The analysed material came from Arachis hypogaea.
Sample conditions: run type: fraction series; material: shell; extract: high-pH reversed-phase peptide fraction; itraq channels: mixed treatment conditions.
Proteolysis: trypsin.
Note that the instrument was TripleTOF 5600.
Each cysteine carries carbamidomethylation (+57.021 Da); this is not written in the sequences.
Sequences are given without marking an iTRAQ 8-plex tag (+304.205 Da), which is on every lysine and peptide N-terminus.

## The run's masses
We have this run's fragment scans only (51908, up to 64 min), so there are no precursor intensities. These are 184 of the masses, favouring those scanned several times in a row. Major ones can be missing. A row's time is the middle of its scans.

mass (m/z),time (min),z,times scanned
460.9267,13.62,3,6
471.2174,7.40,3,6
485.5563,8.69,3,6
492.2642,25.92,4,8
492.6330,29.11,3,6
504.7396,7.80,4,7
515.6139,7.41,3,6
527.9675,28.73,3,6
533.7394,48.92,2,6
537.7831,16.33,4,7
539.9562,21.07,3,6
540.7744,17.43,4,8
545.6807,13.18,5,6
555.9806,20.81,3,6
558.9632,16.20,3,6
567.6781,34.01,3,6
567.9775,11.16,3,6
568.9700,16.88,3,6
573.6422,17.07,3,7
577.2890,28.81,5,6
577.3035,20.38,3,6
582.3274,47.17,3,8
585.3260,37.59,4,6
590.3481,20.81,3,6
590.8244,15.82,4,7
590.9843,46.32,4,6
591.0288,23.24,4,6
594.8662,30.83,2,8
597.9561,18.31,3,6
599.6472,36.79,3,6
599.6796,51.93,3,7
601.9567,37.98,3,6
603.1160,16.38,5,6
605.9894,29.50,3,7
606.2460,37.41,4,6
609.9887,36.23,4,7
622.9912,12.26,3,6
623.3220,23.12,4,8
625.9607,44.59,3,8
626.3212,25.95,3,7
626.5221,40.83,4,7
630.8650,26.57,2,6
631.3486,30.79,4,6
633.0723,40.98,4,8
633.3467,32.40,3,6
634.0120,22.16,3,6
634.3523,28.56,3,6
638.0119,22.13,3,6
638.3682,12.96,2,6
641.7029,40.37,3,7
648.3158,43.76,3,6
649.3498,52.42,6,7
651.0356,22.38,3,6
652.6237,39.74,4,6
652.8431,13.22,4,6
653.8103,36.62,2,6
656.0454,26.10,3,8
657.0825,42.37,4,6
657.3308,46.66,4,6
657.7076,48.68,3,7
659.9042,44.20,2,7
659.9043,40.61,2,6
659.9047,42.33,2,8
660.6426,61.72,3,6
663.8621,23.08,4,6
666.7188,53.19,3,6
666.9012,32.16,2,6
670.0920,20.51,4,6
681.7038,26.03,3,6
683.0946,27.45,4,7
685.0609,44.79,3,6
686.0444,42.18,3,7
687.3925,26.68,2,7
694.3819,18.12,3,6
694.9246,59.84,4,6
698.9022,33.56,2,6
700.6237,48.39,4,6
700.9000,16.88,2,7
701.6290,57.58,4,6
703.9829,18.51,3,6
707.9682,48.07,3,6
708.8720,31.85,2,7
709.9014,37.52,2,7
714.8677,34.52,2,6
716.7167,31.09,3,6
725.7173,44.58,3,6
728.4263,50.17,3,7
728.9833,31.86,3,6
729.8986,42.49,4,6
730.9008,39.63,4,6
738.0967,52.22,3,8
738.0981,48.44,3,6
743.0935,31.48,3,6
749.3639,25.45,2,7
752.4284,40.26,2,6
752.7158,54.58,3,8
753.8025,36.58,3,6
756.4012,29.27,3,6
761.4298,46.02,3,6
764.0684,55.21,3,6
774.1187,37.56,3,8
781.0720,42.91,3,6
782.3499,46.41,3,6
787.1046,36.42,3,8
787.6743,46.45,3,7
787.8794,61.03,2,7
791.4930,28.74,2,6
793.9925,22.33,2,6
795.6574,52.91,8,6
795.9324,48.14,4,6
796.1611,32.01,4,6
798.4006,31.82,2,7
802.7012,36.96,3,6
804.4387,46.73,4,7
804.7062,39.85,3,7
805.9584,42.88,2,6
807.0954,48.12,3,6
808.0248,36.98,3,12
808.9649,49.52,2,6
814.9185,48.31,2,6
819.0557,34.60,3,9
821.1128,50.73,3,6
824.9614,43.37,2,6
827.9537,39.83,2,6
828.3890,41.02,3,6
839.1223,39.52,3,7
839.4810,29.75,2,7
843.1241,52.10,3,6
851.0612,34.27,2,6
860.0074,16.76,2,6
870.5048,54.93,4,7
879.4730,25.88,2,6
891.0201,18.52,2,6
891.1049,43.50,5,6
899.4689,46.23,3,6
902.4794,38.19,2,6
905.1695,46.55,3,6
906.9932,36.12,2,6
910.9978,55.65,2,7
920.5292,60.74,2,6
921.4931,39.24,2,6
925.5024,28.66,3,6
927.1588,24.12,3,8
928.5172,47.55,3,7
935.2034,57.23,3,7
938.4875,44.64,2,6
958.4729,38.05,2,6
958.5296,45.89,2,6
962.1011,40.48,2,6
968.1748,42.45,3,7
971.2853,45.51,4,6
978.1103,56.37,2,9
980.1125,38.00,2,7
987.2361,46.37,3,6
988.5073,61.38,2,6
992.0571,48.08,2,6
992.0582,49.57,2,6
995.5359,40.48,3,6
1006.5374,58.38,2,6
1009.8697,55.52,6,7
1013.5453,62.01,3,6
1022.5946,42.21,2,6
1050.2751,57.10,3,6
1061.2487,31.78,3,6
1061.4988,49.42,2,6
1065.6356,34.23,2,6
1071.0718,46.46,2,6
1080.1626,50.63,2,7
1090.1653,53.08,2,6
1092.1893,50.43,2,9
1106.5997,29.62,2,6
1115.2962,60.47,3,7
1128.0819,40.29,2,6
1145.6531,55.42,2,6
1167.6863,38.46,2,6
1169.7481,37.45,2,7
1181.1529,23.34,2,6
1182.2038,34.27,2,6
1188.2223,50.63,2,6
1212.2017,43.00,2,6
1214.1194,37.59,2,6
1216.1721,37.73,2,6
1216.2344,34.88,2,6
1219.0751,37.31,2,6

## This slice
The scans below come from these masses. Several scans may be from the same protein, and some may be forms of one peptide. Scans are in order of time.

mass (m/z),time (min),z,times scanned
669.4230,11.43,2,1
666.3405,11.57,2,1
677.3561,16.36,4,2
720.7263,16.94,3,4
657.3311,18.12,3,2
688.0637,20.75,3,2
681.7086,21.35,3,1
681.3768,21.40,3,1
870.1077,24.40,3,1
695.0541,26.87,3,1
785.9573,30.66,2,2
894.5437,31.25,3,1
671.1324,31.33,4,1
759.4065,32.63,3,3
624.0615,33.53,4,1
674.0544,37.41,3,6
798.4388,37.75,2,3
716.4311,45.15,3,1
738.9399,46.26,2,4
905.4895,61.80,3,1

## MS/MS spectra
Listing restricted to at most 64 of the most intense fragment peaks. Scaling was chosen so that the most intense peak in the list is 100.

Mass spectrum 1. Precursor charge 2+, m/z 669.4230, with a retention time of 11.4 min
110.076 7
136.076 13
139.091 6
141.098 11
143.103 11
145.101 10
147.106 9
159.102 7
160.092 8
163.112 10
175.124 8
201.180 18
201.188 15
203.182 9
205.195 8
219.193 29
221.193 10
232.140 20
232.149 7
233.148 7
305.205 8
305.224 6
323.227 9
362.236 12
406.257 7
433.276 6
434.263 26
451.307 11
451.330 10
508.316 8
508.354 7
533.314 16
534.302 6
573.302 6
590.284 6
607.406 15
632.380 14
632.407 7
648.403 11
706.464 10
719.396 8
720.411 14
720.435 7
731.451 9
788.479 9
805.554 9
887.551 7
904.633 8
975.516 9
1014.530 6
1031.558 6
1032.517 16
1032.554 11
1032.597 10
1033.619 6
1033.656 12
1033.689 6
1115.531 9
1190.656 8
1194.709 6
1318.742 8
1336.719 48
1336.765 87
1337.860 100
Peptide call: EVVVGVK
Reliability: 0.90
Source protein: MPN domain-containing protein (Ahy_B06g080449, A0A444YHY9)
Fragment matches:
mz,ion
406.257,a1
434.263,b1
533.314,b2
607.406,y3
632.380,b3
706.464,y4
731.451,b4
788.479,b5
805.554,y5
887.551,b6
1337.860,precursor

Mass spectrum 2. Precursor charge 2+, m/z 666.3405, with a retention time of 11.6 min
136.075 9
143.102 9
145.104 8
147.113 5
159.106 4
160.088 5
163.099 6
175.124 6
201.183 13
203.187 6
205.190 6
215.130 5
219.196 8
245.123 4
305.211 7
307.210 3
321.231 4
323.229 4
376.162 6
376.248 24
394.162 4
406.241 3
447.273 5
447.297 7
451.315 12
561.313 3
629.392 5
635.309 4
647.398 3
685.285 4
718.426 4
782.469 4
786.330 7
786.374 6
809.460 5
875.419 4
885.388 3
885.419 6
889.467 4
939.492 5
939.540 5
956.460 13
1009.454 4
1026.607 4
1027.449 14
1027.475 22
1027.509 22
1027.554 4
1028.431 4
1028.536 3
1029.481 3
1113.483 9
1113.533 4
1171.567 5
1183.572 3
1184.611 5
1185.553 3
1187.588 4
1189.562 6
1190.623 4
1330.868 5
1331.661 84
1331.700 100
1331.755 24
Peptide call: AAVTYEMSR
Reliability: 0.90
Source protein: Protein TRIGALACTOSYLDIACYLGLYCEROL 4, chloroplastic (Ahy_A09g045325, A0A445BM58)
Fragment matches:
mz,ion
136.075,imm(Y)
245.123,y2-NH3
305.211,cleaved tag
376.162,y3-NH3
376.248,b1
629.392,b4-H2O
647.398,b4
685.285,y5
786.330,y6
885.419,y7
939.492,b6
956.460,y8

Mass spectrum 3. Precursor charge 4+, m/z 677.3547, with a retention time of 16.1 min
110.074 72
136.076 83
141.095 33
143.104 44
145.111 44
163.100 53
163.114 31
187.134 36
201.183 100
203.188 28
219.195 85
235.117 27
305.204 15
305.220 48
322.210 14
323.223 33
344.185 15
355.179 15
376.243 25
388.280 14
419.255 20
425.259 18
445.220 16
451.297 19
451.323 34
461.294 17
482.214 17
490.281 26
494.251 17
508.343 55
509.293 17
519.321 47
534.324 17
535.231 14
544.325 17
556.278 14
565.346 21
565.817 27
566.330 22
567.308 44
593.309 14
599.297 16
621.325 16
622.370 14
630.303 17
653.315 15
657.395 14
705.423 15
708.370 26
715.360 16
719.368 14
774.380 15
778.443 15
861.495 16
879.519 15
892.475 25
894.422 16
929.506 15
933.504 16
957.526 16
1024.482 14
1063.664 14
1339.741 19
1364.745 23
Peptide call: FDMKPHGENIEEYGK
Reliability: 0.90
Source protein: Uncharacterized protein (Ahy_A08g037583, A0A445BRA4)
Fragment matches:
mz,ion
110.074,imm(H)
136.076,imm(Y)
451.323,y1
508.343,y2
535.231,internal PHGEN
565.817,b4²⁺
567.308,b2
929.506,y5
1364.745,b6

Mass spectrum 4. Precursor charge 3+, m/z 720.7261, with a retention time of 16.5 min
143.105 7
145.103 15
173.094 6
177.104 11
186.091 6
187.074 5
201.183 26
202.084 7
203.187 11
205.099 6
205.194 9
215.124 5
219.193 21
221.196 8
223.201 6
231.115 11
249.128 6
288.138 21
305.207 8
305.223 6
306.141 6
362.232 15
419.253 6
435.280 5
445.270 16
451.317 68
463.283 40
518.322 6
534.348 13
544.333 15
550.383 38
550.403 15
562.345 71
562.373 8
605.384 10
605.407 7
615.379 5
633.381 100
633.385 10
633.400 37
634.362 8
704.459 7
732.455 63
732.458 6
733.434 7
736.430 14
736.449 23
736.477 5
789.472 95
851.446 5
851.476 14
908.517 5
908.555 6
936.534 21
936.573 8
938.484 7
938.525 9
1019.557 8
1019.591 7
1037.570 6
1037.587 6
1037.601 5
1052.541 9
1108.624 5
Peptide call: GTVAVGFTANSDGEVK
Reliability: 0.99
Source protein: monodehydroascorbate reductase (NADH) (Ahy_A02g005596, A0A445E7N6)
Fragment matches:
mz,ion
306.141,internal GFT
362.232,b1
435.280,a2
445.270,b2-H2O
451.317,y1
463.283,b2
534.348,a3
544.333,b3-H2O
550.383,y2
562.345,b3
615.379,b4-H2O
633.385,b4
704.459,a5
732.455,b5
736.449,y4
789.472,b6
851.476,y5
936.534,b7
1019.591,b8-H2O
1037.587,b8
1052.541,y7
1108.624,b9

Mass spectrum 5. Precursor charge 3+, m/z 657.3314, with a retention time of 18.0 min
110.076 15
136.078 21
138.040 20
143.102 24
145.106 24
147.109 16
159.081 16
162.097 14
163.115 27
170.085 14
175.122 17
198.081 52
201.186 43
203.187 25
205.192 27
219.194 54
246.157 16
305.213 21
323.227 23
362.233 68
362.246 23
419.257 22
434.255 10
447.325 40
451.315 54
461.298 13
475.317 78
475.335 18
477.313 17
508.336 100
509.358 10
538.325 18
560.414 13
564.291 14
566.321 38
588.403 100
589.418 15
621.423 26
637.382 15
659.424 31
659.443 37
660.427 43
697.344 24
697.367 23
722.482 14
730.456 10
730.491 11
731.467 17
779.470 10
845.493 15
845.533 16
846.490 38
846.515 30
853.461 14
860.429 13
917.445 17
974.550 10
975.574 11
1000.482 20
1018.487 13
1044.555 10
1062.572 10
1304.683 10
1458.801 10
Peptide call: GGFMYGTVSEEGK
Reliability: 0.99
Source protein: MPN domain-containing protein (Ahy_B06g080449, A0A444YHY9)
Fragment matches:
mz,ion
136.078,imm(Y)
246.157,y2-NH3²⁺
305.213,cleaved tag
362.233,b1
419.257,b2
451.315,y1
508.336,y2
538.325,a3
566.321,b3
637.382,y3
697.367,b4
853.461,y5
860.429,b5
917.445,b6
1000.482,b7-H2O
1018.487,b7

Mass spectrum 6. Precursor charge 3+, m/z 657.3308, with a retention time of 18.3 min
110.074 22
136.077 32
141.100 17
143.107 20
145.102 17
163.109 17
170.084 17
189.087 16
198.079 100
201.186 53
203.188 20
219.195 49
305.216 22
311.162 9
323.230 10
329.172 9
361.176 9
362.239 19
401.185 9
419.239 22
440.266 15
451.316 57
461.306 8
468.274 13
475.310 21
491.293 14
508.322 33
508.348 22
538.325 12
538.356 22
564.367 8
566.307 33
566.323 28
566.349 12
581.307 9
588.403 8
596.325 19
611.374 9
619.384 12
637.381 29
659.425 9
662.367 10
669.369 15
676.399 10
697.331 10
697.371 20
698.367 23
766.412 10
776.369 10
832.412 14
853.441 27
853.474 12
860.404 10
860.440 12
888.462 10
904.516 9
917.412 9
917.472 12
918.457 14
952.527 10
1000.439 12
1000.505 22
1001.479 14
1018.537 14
The same precursor as scan 5 and at about the same time. Recurring here: scan 5's b1, b3, b4, b5, y1, y2 and y3.
Peptide call: GGFMYGTVSEEGK
Reliability: 0.99
Source protein: MPN domain-containing protein (Ahy_B06g080449, A0A444YHY9)
Fragment matches:
mz,ion
136.077,imm(Y)
362.239,b1
451.316,y1
508.348,y2
538.325,a3
566.323,b3
619.384,y3-H2O
637.381,y3
669.369,a4
697.371,b4
766.412,y4
853.441,y5
860.440,b5
952.527,y6
1000.505,b7-H2O

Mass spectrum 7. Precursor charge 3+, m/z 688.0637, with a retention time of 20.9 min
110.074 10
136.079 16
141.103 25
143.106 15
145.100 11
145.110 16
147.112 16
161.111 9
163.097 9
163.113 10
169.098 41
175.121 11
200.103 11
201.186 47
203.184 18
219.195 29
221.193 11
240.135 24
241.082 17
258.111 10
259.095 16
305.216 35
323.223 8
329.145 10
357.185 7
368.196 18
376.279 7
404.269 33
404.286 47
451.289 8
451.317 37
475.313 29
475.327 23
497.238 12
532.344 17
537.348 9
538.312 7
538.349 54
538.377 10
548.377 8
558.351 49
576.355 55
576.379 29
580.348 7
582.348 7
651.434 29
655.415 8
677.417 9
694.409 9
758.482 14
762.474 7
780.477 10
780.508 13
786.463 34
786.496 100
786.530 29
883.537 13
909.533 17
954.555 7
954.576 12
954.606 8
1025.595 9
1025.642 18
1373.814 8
Peptide call: VATPLPAAQEELSK
Reliability: 0.99
Source protein: GBF-interacting protein 1 N-terminal domain-containing protein (Ahy_A07g032937, A0A445C854)
Fragment matches:
mz,ion
240.135,internal PAA
329.145,internal AQE
368.196,internal PAAQ
376.279,a1
404.286,b1
451.317,y1
475.313,b2
497.238,internal PAAQE
538.349,y2
548.377,a3
558.351,b3-H2O
576.355,b3
651.434,y3
655.415,b4-H2O
762.474,y4-H2O
780.477,y4
786.496,b5
909.533,y5
954.606,b7
1025.642,b8

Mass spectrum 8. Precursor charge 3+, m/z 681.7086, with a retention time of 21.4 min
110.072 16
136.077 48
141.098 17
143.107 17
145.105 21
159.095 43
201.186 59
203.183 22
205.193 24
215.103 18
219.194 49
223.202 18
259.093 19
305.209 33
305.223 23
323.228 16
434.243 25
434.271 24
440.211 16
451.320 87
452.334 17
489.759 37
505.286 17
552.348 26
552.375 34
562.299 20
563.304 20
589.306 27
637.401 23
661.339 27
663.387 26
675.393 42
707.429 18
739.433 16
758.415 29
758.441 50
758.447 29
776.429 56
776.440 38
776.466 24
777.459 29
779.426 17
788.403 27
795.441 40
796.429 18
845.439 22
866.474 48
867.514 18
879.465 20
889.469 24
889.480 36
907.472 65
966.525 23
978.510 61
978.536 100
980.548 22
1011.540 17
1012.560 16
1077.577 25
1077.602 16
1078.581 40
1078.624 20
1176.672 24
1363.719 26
Peptide call: EAGITMAVVADQTK selected as M+1
Reliability: 0.85
Source protein: Triosephosphate isomerase (Ahy_A08g039181, A0A445BVJ1)
Fragment matches:
mz,ion
305.209,cleaved tag
451.320,y1
505.286,b2
552.375,y2
663.387,y3-NH3
675.393,b4
758.441,b5-H2O
776.440,b5
795.441,y4
796.429,y13-NH3²⁺
866.474,y5
889.480,b6-H2O
907.472,b6
978.536,b7
1077.602,b8
1176.672,b9

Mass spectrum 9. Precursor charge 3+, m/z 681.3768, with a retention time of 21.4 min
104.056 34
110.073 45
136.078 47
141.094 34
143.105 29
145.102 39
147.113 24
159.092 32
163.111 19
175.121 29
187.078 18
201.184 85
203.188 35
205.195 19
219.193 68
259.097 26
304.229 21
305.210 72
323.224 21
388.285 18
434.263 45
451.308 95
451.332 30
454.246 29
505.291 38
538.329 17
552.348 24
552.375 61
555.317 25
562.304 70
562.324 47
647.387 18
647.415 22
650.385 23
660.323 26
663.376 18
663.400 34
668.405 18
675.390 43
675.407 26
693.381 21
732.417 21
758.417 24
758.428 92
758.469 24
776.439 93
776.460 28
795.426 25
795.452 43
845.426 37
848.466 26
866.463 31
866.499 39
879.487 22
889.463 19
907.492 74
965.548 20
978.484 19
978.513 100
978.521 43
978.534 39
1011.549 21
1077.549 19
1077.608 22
Peptide call: EAGITMAVVADQTK
Reliability: 0.99
Source protein: Triosephosphate isomerase (Ahy_A08g039181, A0A445BVJ1)
Fragment matches:
mz,ion
434.263,b1
505.291,b2
552.375,y2
562.324,b3
663.400,y3-NH3
675.390,b4
732.417,y11-NH3²⁺
758.428,b5-H2O
776.439,b5
795.452,y4
848.466,y5-H2O
866.499,y5
889.463,b6-H2O
907.492,b6
965.548,y6
978.521,b7
1077.608,b8

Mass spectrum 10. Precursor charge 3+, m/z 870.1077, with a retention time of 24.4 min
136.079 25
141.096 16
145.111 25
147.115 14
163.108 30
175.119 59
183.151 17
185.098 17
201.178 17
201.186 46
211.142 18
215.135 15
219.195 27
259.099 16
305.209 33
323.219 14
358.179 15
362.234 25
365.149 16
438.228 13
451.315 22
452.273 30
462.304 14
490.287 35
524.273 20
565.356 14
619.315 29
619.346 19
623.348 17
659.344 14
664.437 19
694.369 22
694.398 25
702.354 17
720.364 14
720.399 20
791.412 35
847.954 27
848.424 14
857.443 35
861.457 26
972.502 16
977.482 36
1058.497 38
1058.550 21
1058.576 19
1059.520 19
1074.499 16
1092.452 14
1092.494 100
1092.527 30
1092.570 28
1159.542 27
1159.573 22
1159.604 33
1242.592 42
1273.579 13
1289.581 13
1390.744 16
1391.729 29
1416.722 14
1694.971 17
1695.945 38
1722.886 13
Peptide call: GQETAGEDPLM(+15.99)TSNYAVSYVR
Reliability: 0.99
Source protein: Fibronectin type III-like domain-containing protein (Ahy_A08g038386, A0A445BTM1)
Fragment matches:
mz,ion
175.119,y1
358.179,internal PLM(+15.99)
362.234,b1
462.304,a2
490.287,b2
524.273,y4
619.346,b3
623.348,y5
694.398,y6
791.412,b5
857.443,y7
977.482,b7
1074.499,b8-H2O
1092.527,b8
1159.573,y10
1289.581,y11-NH3

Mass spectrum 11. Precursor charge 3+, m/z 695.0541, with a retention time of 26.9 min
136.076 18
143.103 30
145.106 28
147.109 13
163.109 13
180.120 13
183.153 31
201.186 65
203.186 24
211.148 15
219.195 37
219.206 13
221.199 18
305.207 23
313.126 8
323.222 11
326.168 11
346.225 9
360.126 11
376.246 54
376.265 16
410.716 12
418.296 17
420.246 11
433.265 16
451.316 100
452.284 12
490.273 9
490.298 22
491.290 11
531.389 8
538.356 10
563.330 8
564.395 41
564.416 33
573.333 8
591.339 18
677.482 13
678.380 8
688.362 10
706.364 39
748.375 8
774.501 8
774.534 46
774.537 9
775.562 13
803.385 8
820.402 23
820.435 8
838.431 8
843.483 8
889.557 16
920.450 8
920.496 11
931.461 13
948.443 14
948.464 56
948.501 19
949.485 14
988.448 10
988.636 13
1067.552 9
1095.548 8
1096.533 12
Peptide call: ANTDNQFVDPLLK
Reliability: 0.99
Source protein: acetyl-CoA carboxytransferase (accA2, E6Y6R9)
Fragment matches:
mz,ion
326.168,internal DPL
376.246,b1
451.316,y1
490.298,b2
564.395,y2
573.333,b3-H2O
591.339,b3
677.482,y3
688.362,b4-H2O
706.364,b4
774.537,y4
803.385,b5-NH3
820.402,b5
889.557,y5
931.461,b6-NH3
948.464,b6
988.636,y6
1095.548,b7

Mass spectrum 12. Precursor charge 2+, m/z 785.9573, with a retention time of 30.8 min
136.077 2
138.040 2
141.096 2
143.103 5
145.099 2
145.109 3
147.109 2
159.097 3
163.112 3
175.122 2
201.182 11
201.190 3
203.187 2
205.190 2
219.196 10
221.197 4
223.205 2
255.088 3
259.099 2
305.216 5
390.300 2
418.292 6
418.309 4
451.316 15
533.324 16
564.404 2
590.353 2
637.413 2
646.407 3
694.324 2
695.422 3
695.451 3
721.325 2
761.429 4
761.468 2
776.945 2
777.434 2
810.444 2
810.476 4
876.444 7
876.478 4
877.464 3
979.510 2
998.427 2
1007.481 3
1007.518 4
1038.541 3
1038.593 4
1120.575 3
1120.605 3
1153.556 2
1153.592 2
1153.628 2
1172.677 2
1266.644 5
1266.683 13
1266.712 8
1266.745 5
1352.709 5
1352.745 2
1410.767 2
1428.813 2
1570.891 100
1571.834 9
Peptide call: LDLDDMIK
Reliability: 0.99
Source protein: acetyl-CoA carboxytransferase (accA2, E6Y6R9)
Fragment matches:
mz,ion
390.300,a1
418.292,b1
451.316,y1
533.324,b2
564.404,y2
646.407,b3
695.451,y3
761.429,b4
776.945,precursor-H2O²⁺
777.434,precursor-NH3²⁺
810.476,y4
876.478,b5
979.510,a6
1007.518,b6
1038.593,y6
1120.575,b7
1153.592,y7
1570.891,precursor

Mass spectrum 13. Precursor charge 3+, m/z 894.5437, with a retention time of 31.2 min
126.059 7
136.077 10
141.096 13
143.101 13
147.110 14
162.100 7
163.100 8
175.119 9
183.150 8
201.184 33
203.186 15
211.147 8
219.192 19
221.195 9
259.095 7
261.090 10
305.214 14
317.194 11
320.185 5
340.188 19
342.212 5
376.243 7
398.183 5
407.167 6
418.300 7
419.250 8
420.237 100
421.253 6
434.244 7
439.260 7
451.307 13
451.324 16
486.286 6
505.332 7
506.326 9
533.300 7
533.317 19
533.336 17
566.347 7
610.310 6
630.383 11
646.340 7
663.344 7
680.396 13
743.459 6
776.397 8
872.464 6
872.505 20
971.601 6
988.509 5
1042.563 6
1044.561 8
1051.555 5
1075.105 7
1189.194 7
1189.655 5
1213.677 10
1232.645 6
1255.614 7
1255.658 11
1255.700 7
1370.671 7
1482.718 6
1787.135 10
Peptide call: DIPIEVLELENKNDK
Reliability: 0.99
Source protein: Eukaryotic translation initiation factor 3 subunit B (Ahy_B10g104643, A0A444X619)
Fragment matches:
mz,ion
305.214,cleaved tag
340.188,internal PIE
420.237,b1
451.324,y1
505.332,a2
533.317,b2
566.347,y2
630.383,b3
680.396,y3
743.459,b4
872.505,b5
1075.105,y13²⁺
1213.677,b8

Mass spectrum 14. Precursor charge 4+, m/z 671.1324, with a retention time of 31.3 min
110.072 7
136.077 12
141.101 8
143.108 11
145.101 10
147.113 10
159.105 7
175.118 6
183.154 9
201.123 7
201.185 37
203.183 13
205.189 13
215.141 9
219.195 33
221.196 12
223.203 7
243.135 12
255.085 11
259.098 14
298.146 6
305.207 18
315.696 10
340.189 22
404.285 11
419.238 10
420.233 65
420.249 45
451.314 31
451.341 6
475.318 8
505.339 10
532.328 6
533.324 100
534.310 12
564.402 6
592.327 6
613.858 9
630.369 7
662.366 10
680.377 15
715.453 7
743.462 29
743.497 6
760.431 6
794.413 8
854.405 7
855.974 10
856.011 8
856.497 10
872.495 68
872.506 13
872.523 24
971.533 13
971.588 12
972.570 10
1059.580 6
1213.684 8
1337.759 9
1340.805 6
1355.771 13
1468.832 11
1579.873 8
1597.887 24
Same neutral mass as scan 13, in a different charge state and at about the same time. Shared peaks include scan 13's b1, b2, b3, b4, b5, b8 and y1.
Peptide call: DIPIEVLELENKNDK
Reliability: 0.99
Source protein: Eukaryotic translation initiation factor 3 subunit B (Ahy_B10g104643, A0A444X619)
Fragment matches:
mz,ion
305.207,cleaved tag
420.233,b1
451.314,y1
505.339,a2
533.324,b2
613.858,y5²⁺
630.369,b3
662.366,y3-H2O
680.377,y3
743.462,b4
856.011,y9²⁺
872.506,b5
971.588,b6
1213.684,b8
1337.759,y6-H2O
1355.771,y6
1468.832,y7
1579.873,y8-H2O
1597.887,y8

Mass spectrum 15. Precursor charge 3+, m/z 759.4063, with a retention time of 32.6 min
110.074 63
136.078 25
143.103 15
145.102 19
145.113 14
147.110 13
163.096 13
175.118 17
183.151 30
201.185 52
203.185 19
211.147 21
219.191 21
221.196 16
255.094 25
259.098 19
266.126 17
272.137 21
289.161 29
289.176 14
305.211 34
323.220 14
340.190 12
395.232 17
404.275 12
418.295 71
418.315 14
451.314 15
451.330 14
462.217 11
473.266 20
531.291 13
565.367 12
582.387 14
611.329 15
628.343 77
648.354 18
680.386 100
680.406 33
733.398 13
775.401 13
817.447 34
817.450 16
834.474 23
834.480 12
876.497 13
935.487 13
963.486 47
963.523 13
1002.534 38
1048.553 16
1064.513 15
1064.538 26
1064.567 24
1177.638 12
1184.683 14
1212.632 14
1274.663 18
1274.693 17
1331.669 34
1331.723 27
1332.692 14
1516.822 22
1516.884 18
Peptide call: IFDHQGPLTSTFPIENR
Reliability: 0.99
Source protein: MPN domain-containing protein (Ahy_B06g080449, A0A444YHY9)
Fragment matches:
mz,ion
110.074,imm(H)
175.118,y1
266.126,internal HQ
272.137,y2-NH3
289.161,y2
305.211,cleaved tag
418.295,b1
473.266,b5²⁺
531.291,y4
565.367,b2
628.343,y5
648.354,b9-H2O²⁺
680.386,b3
775.401,y6
817.450,b4
963.486,y8
1002.534,b6
1064.538,y9
1177.638,y10
1274.663,y11
1331.669,y12

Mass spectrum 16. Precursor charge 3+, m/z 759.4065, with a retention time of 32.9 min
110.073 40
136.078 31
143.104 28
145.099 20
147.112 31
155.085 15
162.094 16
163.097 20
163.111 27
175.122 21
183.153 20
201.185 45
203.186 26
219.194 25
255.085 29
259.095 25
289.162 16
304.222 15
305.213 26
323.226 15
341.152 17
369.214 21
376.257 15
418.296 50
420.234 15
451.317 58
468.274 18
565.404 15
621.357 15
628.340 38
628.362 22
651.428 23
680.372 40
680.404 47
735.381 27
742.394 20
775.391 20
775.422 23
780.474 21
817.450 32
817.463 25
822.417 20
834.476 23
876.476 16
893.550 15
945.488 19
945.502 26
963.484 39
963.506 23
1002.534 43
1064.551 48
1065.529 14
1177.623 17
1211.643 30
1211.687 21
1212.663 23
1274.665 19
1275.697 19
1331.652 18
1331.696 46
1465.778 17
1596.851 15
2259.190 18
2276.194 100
Same precursor as scan 15 and at about the same time. Shared peaks include scan 15's y1, y2, y5, y8, y9, y10, y11 and y12.
Peptide call: IFDHQGPLTSTFPIENR
Reliability: 0.99
Source protein: MPN domain-containing protein (Ahy_B06g080449, A0A444YHY9)
Fragment matches:
mz,ion
110.073,imm(H)
175.122,y1
289.162,y2
305.213,cleaved tag
369.214,internal GPLT
418.296,b1
628.340,y5
680.404,b3
742.394,b11-H2O²⁺
775.422,y6
817.450,b4
945.488,y8-H2O
945.502,b5
963.484,y8
1002.534,b6
1064.551,y9
1177.623,y10
1212.663,b8
1274.665,y11
1331.696,y12
2276.194,precursor

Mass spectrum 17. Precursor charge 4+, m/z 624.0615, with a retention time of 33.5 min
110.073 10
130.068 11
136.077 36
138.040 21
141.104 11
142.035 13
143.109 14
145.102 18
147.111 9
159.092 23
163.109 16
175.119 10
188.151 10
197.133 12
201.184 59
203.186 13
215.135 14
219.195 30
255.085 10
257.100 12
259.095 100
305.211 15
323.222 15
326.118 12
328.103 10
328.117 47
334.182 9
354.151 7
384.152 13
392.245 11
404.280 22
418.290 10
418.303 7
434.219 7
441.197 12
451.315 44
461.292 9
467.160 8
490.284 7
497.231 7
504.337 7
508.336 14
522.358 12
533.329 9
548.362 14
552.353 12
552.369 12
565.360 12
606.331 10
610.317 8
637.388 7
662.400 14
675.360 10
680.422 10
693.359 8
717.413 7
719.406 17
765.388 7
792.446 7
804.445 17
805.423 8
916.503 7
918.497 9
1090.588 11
Peptide call: SVDSVWYVEPNEFEGK
Reliability: 0.75
Source protein: starch synthase (Ahy_A01g000799, A0A445EL48), if the peptide is right
Fragment matches:
mz,ion
136.077,imm(Y)
159.092,imm(W)
305.211,cleaved tag
392.245,b1
451.315,y1
508.336,y2
606.331,b3
637.388,y3
675.360,b4-H2O
693.359,b4
792.446,b5

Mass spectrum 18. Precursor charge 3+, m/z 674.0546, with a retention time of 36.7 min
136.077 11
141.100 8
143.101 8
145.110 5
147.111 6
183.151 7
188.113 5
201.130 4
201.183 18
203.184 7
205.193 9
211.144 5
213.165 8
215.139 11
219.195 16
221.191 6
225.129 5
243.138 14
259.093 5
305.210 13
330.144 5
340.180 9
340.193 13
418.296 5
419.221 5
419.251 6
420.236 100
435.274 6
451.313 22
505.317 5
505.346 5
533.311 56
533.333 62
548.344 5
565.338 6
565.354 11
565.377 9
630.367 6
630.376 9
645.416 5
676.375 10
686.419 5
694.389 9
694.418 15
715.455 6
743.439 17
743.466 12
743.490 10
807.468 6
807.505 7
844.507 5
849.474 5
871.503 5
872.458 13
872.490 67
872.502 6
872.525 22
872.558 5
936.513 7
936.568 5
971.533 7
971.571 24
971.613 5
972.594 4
Compared with scan 14, this peptide measures about 661.36 Da lighter. Recurring here: scan 14's b1, b2, b3, b4, b5, b6 and y1. Moved by the same mass: that scan's y8 to 936.513 (y5 here).
Peptide call: DIPIEVLELENK
Reliability: 0.99
Source protein: Eukaryotic translation initiation factor 3 subunit B (Ahy_B10g104643, A0A444X619)
Fragment matches:
mz,ion
305.210,cleaved tag
420.236,b1
451.313,y1
533.333,b2
548.344,y2-NH3
565.354,y2
630.367,y8-H2O²⁺
630.376,b3
743.466,b4
844.507,a5
872.502,b5
936.513,y5
971.571,b6

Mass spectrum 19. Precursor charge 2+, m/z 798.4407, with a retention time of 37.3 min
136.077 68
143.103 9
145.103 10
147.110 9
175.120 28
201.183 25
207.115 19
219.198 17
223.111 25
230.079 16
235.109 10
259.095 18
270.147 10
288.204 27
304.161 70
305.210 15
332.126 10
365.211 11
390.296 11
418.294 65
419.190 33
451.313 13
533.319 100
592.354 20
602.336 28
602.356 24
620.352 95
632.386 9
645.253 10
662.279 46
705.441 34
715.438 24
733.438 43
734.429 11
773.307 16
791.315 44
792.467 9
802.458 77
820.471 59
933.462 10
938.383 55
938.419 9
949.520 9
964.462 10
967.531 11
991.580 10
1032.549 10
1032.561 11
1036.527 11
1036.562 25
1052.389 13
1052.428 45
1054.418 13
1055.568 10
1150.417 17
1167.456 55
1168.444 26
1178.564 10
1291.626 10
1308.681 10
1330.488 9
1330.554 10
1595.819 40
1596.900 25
Peptide call: LVDLGFEDDIR
Reliability: 0.60
Source protein: RNA helicase (Ahy_A05g021894, A0A445CYT6), if the peptide is right
Fragment matches:
mz,ion
175.120,y1
288.204,y2
305.210,cleaved tag
390.296,a1
418.294,b1
632.386,b3
964.462,y8
1178.564,y10
1308.681,b9

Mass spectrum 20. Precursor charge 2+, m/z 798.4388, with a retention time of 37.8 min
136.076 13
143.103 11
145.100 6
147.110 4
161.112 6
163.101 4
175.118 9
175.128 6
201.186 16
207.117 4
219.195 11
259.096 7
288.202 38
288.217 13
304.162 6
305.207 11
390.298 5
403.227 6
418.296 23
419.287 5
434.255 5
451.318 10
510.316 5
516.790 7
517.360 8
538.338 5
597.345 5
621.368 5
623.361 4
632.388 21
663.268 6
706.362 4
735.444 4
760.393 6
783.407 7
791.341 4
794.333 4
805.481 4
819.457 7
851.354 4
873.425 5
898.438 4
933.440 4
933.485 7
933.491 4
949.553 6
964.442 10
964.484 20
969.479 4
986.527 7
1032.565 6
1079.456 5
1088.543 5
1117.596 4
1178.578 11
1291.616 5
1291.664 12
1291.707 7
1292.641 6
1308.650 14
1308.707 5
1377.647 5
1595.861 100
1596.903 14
Peptide call: LVDLGFEDDIR
Reliability: 0.99
Source protein: RNA helicase (Ahy_A05g021894, A0A445CYT6)
Fragment matches:
mz,ion
175.118,y1
288.202,y2
390.298,a1
403.227,y3
418.296,b1
517.360,b2
632.388,b3
949.553,b6
964.484,y8
1178.578,y10
1308.650,b9

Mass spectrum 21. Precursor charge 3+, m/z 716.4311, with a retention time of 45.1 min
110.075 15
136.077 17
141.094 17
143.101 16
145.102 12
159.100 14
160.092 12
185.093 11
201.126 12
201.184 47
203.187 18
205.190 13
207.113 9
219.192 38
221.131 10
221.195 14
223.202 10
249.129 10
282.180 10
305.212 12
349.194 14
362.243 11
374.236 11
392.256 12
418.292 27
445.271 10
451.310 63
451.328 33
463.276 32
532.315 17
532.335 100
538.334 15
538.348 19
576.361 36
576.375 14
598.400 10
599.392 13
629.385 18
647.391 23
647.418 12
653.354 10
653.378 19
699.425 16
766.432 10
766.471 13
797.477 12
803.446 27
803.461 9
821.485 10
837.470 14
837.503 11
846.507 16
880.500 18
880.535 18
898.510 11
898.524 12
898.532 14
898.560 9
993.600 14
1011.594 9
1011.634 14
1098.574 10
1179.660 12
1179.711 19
Peptide call: LNPPATIVSIALDSK
Reliability: 0.99
Source protein: Peptidase S9 prolyl oligopeptidase catalytic domain-containing protein (Ahy_B01g052352, A0A445AP73)
Fragment matches:
mz,ion
305.212,cleaved tag
418.292,b1
451.310,y1
532.335,b2
538.348,y2
629.385,b3
653.378,y3
766.471,y4
797.477,b5
837.503,y5
880.535,b6-H2O
898.532,b6
993.600,b7-H2O
1011.634,b7
1179.711,b9-H2O

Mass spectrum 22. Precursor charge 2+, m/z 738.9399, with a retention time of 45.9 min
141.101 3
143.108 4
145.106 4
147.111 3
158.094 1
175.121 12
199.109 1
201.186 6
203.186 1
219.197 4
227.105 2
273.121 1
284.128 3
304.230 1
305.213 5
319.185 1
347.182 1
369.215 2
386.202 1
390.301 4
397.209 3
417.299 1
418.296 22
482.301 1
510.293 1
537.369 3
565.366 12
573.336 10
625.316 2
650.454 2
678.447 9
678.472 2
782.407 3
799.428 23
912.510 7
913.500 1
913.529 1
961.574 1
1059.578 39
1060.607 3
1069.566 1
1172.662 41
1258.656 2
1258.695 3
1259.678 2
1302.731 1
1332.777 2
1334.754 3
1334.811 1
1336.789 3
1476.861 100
Peptide call: IFLPEGLLDR
Reliability: 0.99
Source protein: Chlorophyll a-b binding protein, chloroplastic (Ahy_B05g074170, A0A444YY35)
Fragment matches:
mz,ion
158.094,y1-NH3
175.121,y1
273.121,y2-NH3
305.213,cleaved tag
386.202,y3-NH3
390.301,a1
397.209,internal LPEG
418.296,b1
510.293,internal PEGLL
537.369,a2
565.366,b2
573.336,y5
625.316,internal PEGLLD
650.454,a3
678.447,b3
782.407,y7-NH3
799.428,y7
912.510,y8
961.574,b6
1059.578,y9

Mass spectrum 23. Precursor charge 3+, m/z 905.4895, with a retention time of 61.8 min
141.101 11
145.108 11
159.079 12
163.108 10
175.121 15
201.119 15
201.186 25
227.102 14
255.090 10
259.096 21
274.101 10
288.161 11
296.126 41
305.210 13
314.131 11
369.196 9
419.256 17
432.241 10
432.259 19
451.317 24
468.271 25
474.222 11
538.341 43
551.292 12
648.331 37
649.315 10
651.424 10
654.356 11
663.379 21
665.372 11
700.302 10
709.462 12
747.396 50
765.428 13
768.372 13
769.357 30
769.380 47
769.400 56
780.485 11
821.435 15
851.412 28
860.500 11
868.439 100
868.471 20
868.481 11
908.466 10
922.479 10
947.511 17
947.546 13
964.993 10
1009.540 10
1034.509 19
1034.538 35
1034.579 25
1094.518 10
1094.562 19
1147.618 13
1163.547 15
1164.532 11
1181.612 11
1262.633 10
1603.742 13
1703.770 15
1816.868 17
Peptide call: YWDVPESISADLSSLVSESGIR
Reliability: 0.99
Source protein: Protein TRIGALACTOSYLDIACYLGLYCEROL 4, chloroplastic (Ahy_A09g045325, A0A445BM58)
Fragment matches:
mz,ion
175.121,y1
274.101,internal SAD
305.210,cleaved tag
314.131,internal PES
432.259,y4
468.271,b1
648.331,y6
654.356,b2
747.396,y7
769.380,b3
860.500,y8
868.439,b4
947.511,y9
964.993,y19-NH3²⁺
1034.538,y10
1094.562,b6
1147.618,y11
1163.547,b7-H2O

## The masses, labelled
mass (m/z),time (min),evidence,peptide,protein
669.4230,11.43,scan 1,EVVVGVK,MPN domain-containing protein (A0A444YHY9)
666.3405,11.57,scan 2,AAVTYEMSR,"Protein TRIGALACTOSYLDIACYLGLYCEROL 4, chloroplastic (A0A445BM58)"
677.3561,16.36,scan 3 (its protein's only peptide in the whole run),FDMKPHGENIEEYGK,Uncharacterized protein (A0A445BRA4) (rests on one peptide)
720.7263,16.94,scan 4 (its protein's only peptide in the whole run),GTVAVGFTANSDGEVK,monodehydroascorbate reductase (NADH) (A0A445E7N6) (rests on one peptide)
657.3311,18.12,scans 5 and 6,GGFMYGTVSEEGK,MPN domain-containing protein (A0A444YHY9)
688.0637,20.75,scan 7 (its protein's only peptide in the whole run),VATPLPAAQEELSK,GBF-interacting protein 1 N-terminal domain-containing protein (A0A445C854) (rests on one peptide)
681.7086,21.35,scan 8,EAGITMAVVADQTK selected as M+1,Triosephosphate isomerase (A0A445BVJ1)
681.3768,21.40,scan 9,EAGITMAVVADQTK,Triosephosphate isomerase (A0A445BVJ1)
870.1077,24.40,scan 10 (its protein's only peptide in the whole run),GQETAGEDPLM(+15.99)TSNYAVSYVR,Fibronectin type III-like domain-containing protein (A0A445BTM1) (rests on one peptide)
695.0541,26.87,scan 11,ANTDNQFVDPLLK,accA2
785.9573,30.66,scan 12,LDLDDMIK,accA2
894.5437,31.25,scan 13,DIPIEVLELENKNDK,Eukaryotic translation initiation factor 3 subunit B (A0A444X619)
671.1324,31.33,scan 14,DIPIEVLELENKNDK,Eukaryotic translation initiation factor 3 subunit B (A0A444X619)
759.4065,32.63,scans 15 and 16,IFDHQGPLTSTFPIENR,MPN domain-containing protein (A0A444YHY9)
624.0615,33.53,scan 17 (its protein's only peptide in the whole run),SVDSVWYVEPNEFEGK (uncertain),"starch synthase (A0A445EL48), if the peptide is right (rests on one peptide)"
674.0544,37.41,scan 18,DIPIEVLELENK,Eukaryotic translation initiation factor 3 subunit B (A0A444X619)
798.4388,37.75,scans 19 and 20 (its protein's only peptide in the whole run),LVDLGFEDDIR,RNA helicase (A0A445CYT6) (rests on one peptide)
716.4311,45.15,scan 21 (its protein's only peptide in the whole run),LNPPATIVSIALDSK,Peptidase S9 prolyl oligopeptidase catalytic domain-containing protein (A0A445AP73) (rests on one peptide)
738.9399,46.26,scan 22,IFLPEGLLDR,"Chlorophyll a-b binding protein, chloroplastic (A0A444YY35)"
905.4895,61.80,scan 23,YWDVPESISADLSSLVSESGIR,"Protein TRIGALACTOSYLDIACYLGLYCEROL 4, chloroplastic (A0A445BM58)"

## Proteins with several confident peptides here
- Scans 1, 5, 6, 15 and 16: 3 peptides of MPN domain-containing protein (Ahy_B06g080449, A0A444YHY9). These scans cover residues 158-170, 305-311 and 327-343 of its 415 residues.
- Scans 2 and 23: 2 peptides of Protein TRIGALACTOSYLDIACYLGLYCEROL 4, chloroplastic (Ahy_A09g045325, A0A445BM58). These scans cover residues 196-217 and 251-259 of its 457 residues.
- Scans 11 and 12: 2 peptides of acetyl-CoA carboxytransferase (accA2, E6Y6R9). These scans cover residues 456-463 and 496-508 of its 753 residues.
- Scans 13, 14 and 18: 2 peptides of Eukaryotic translation initiation factor 3 subunit B (Ahy_B10g104643, A0A444X619). These scans cover residues 452-466 of its 717 residues.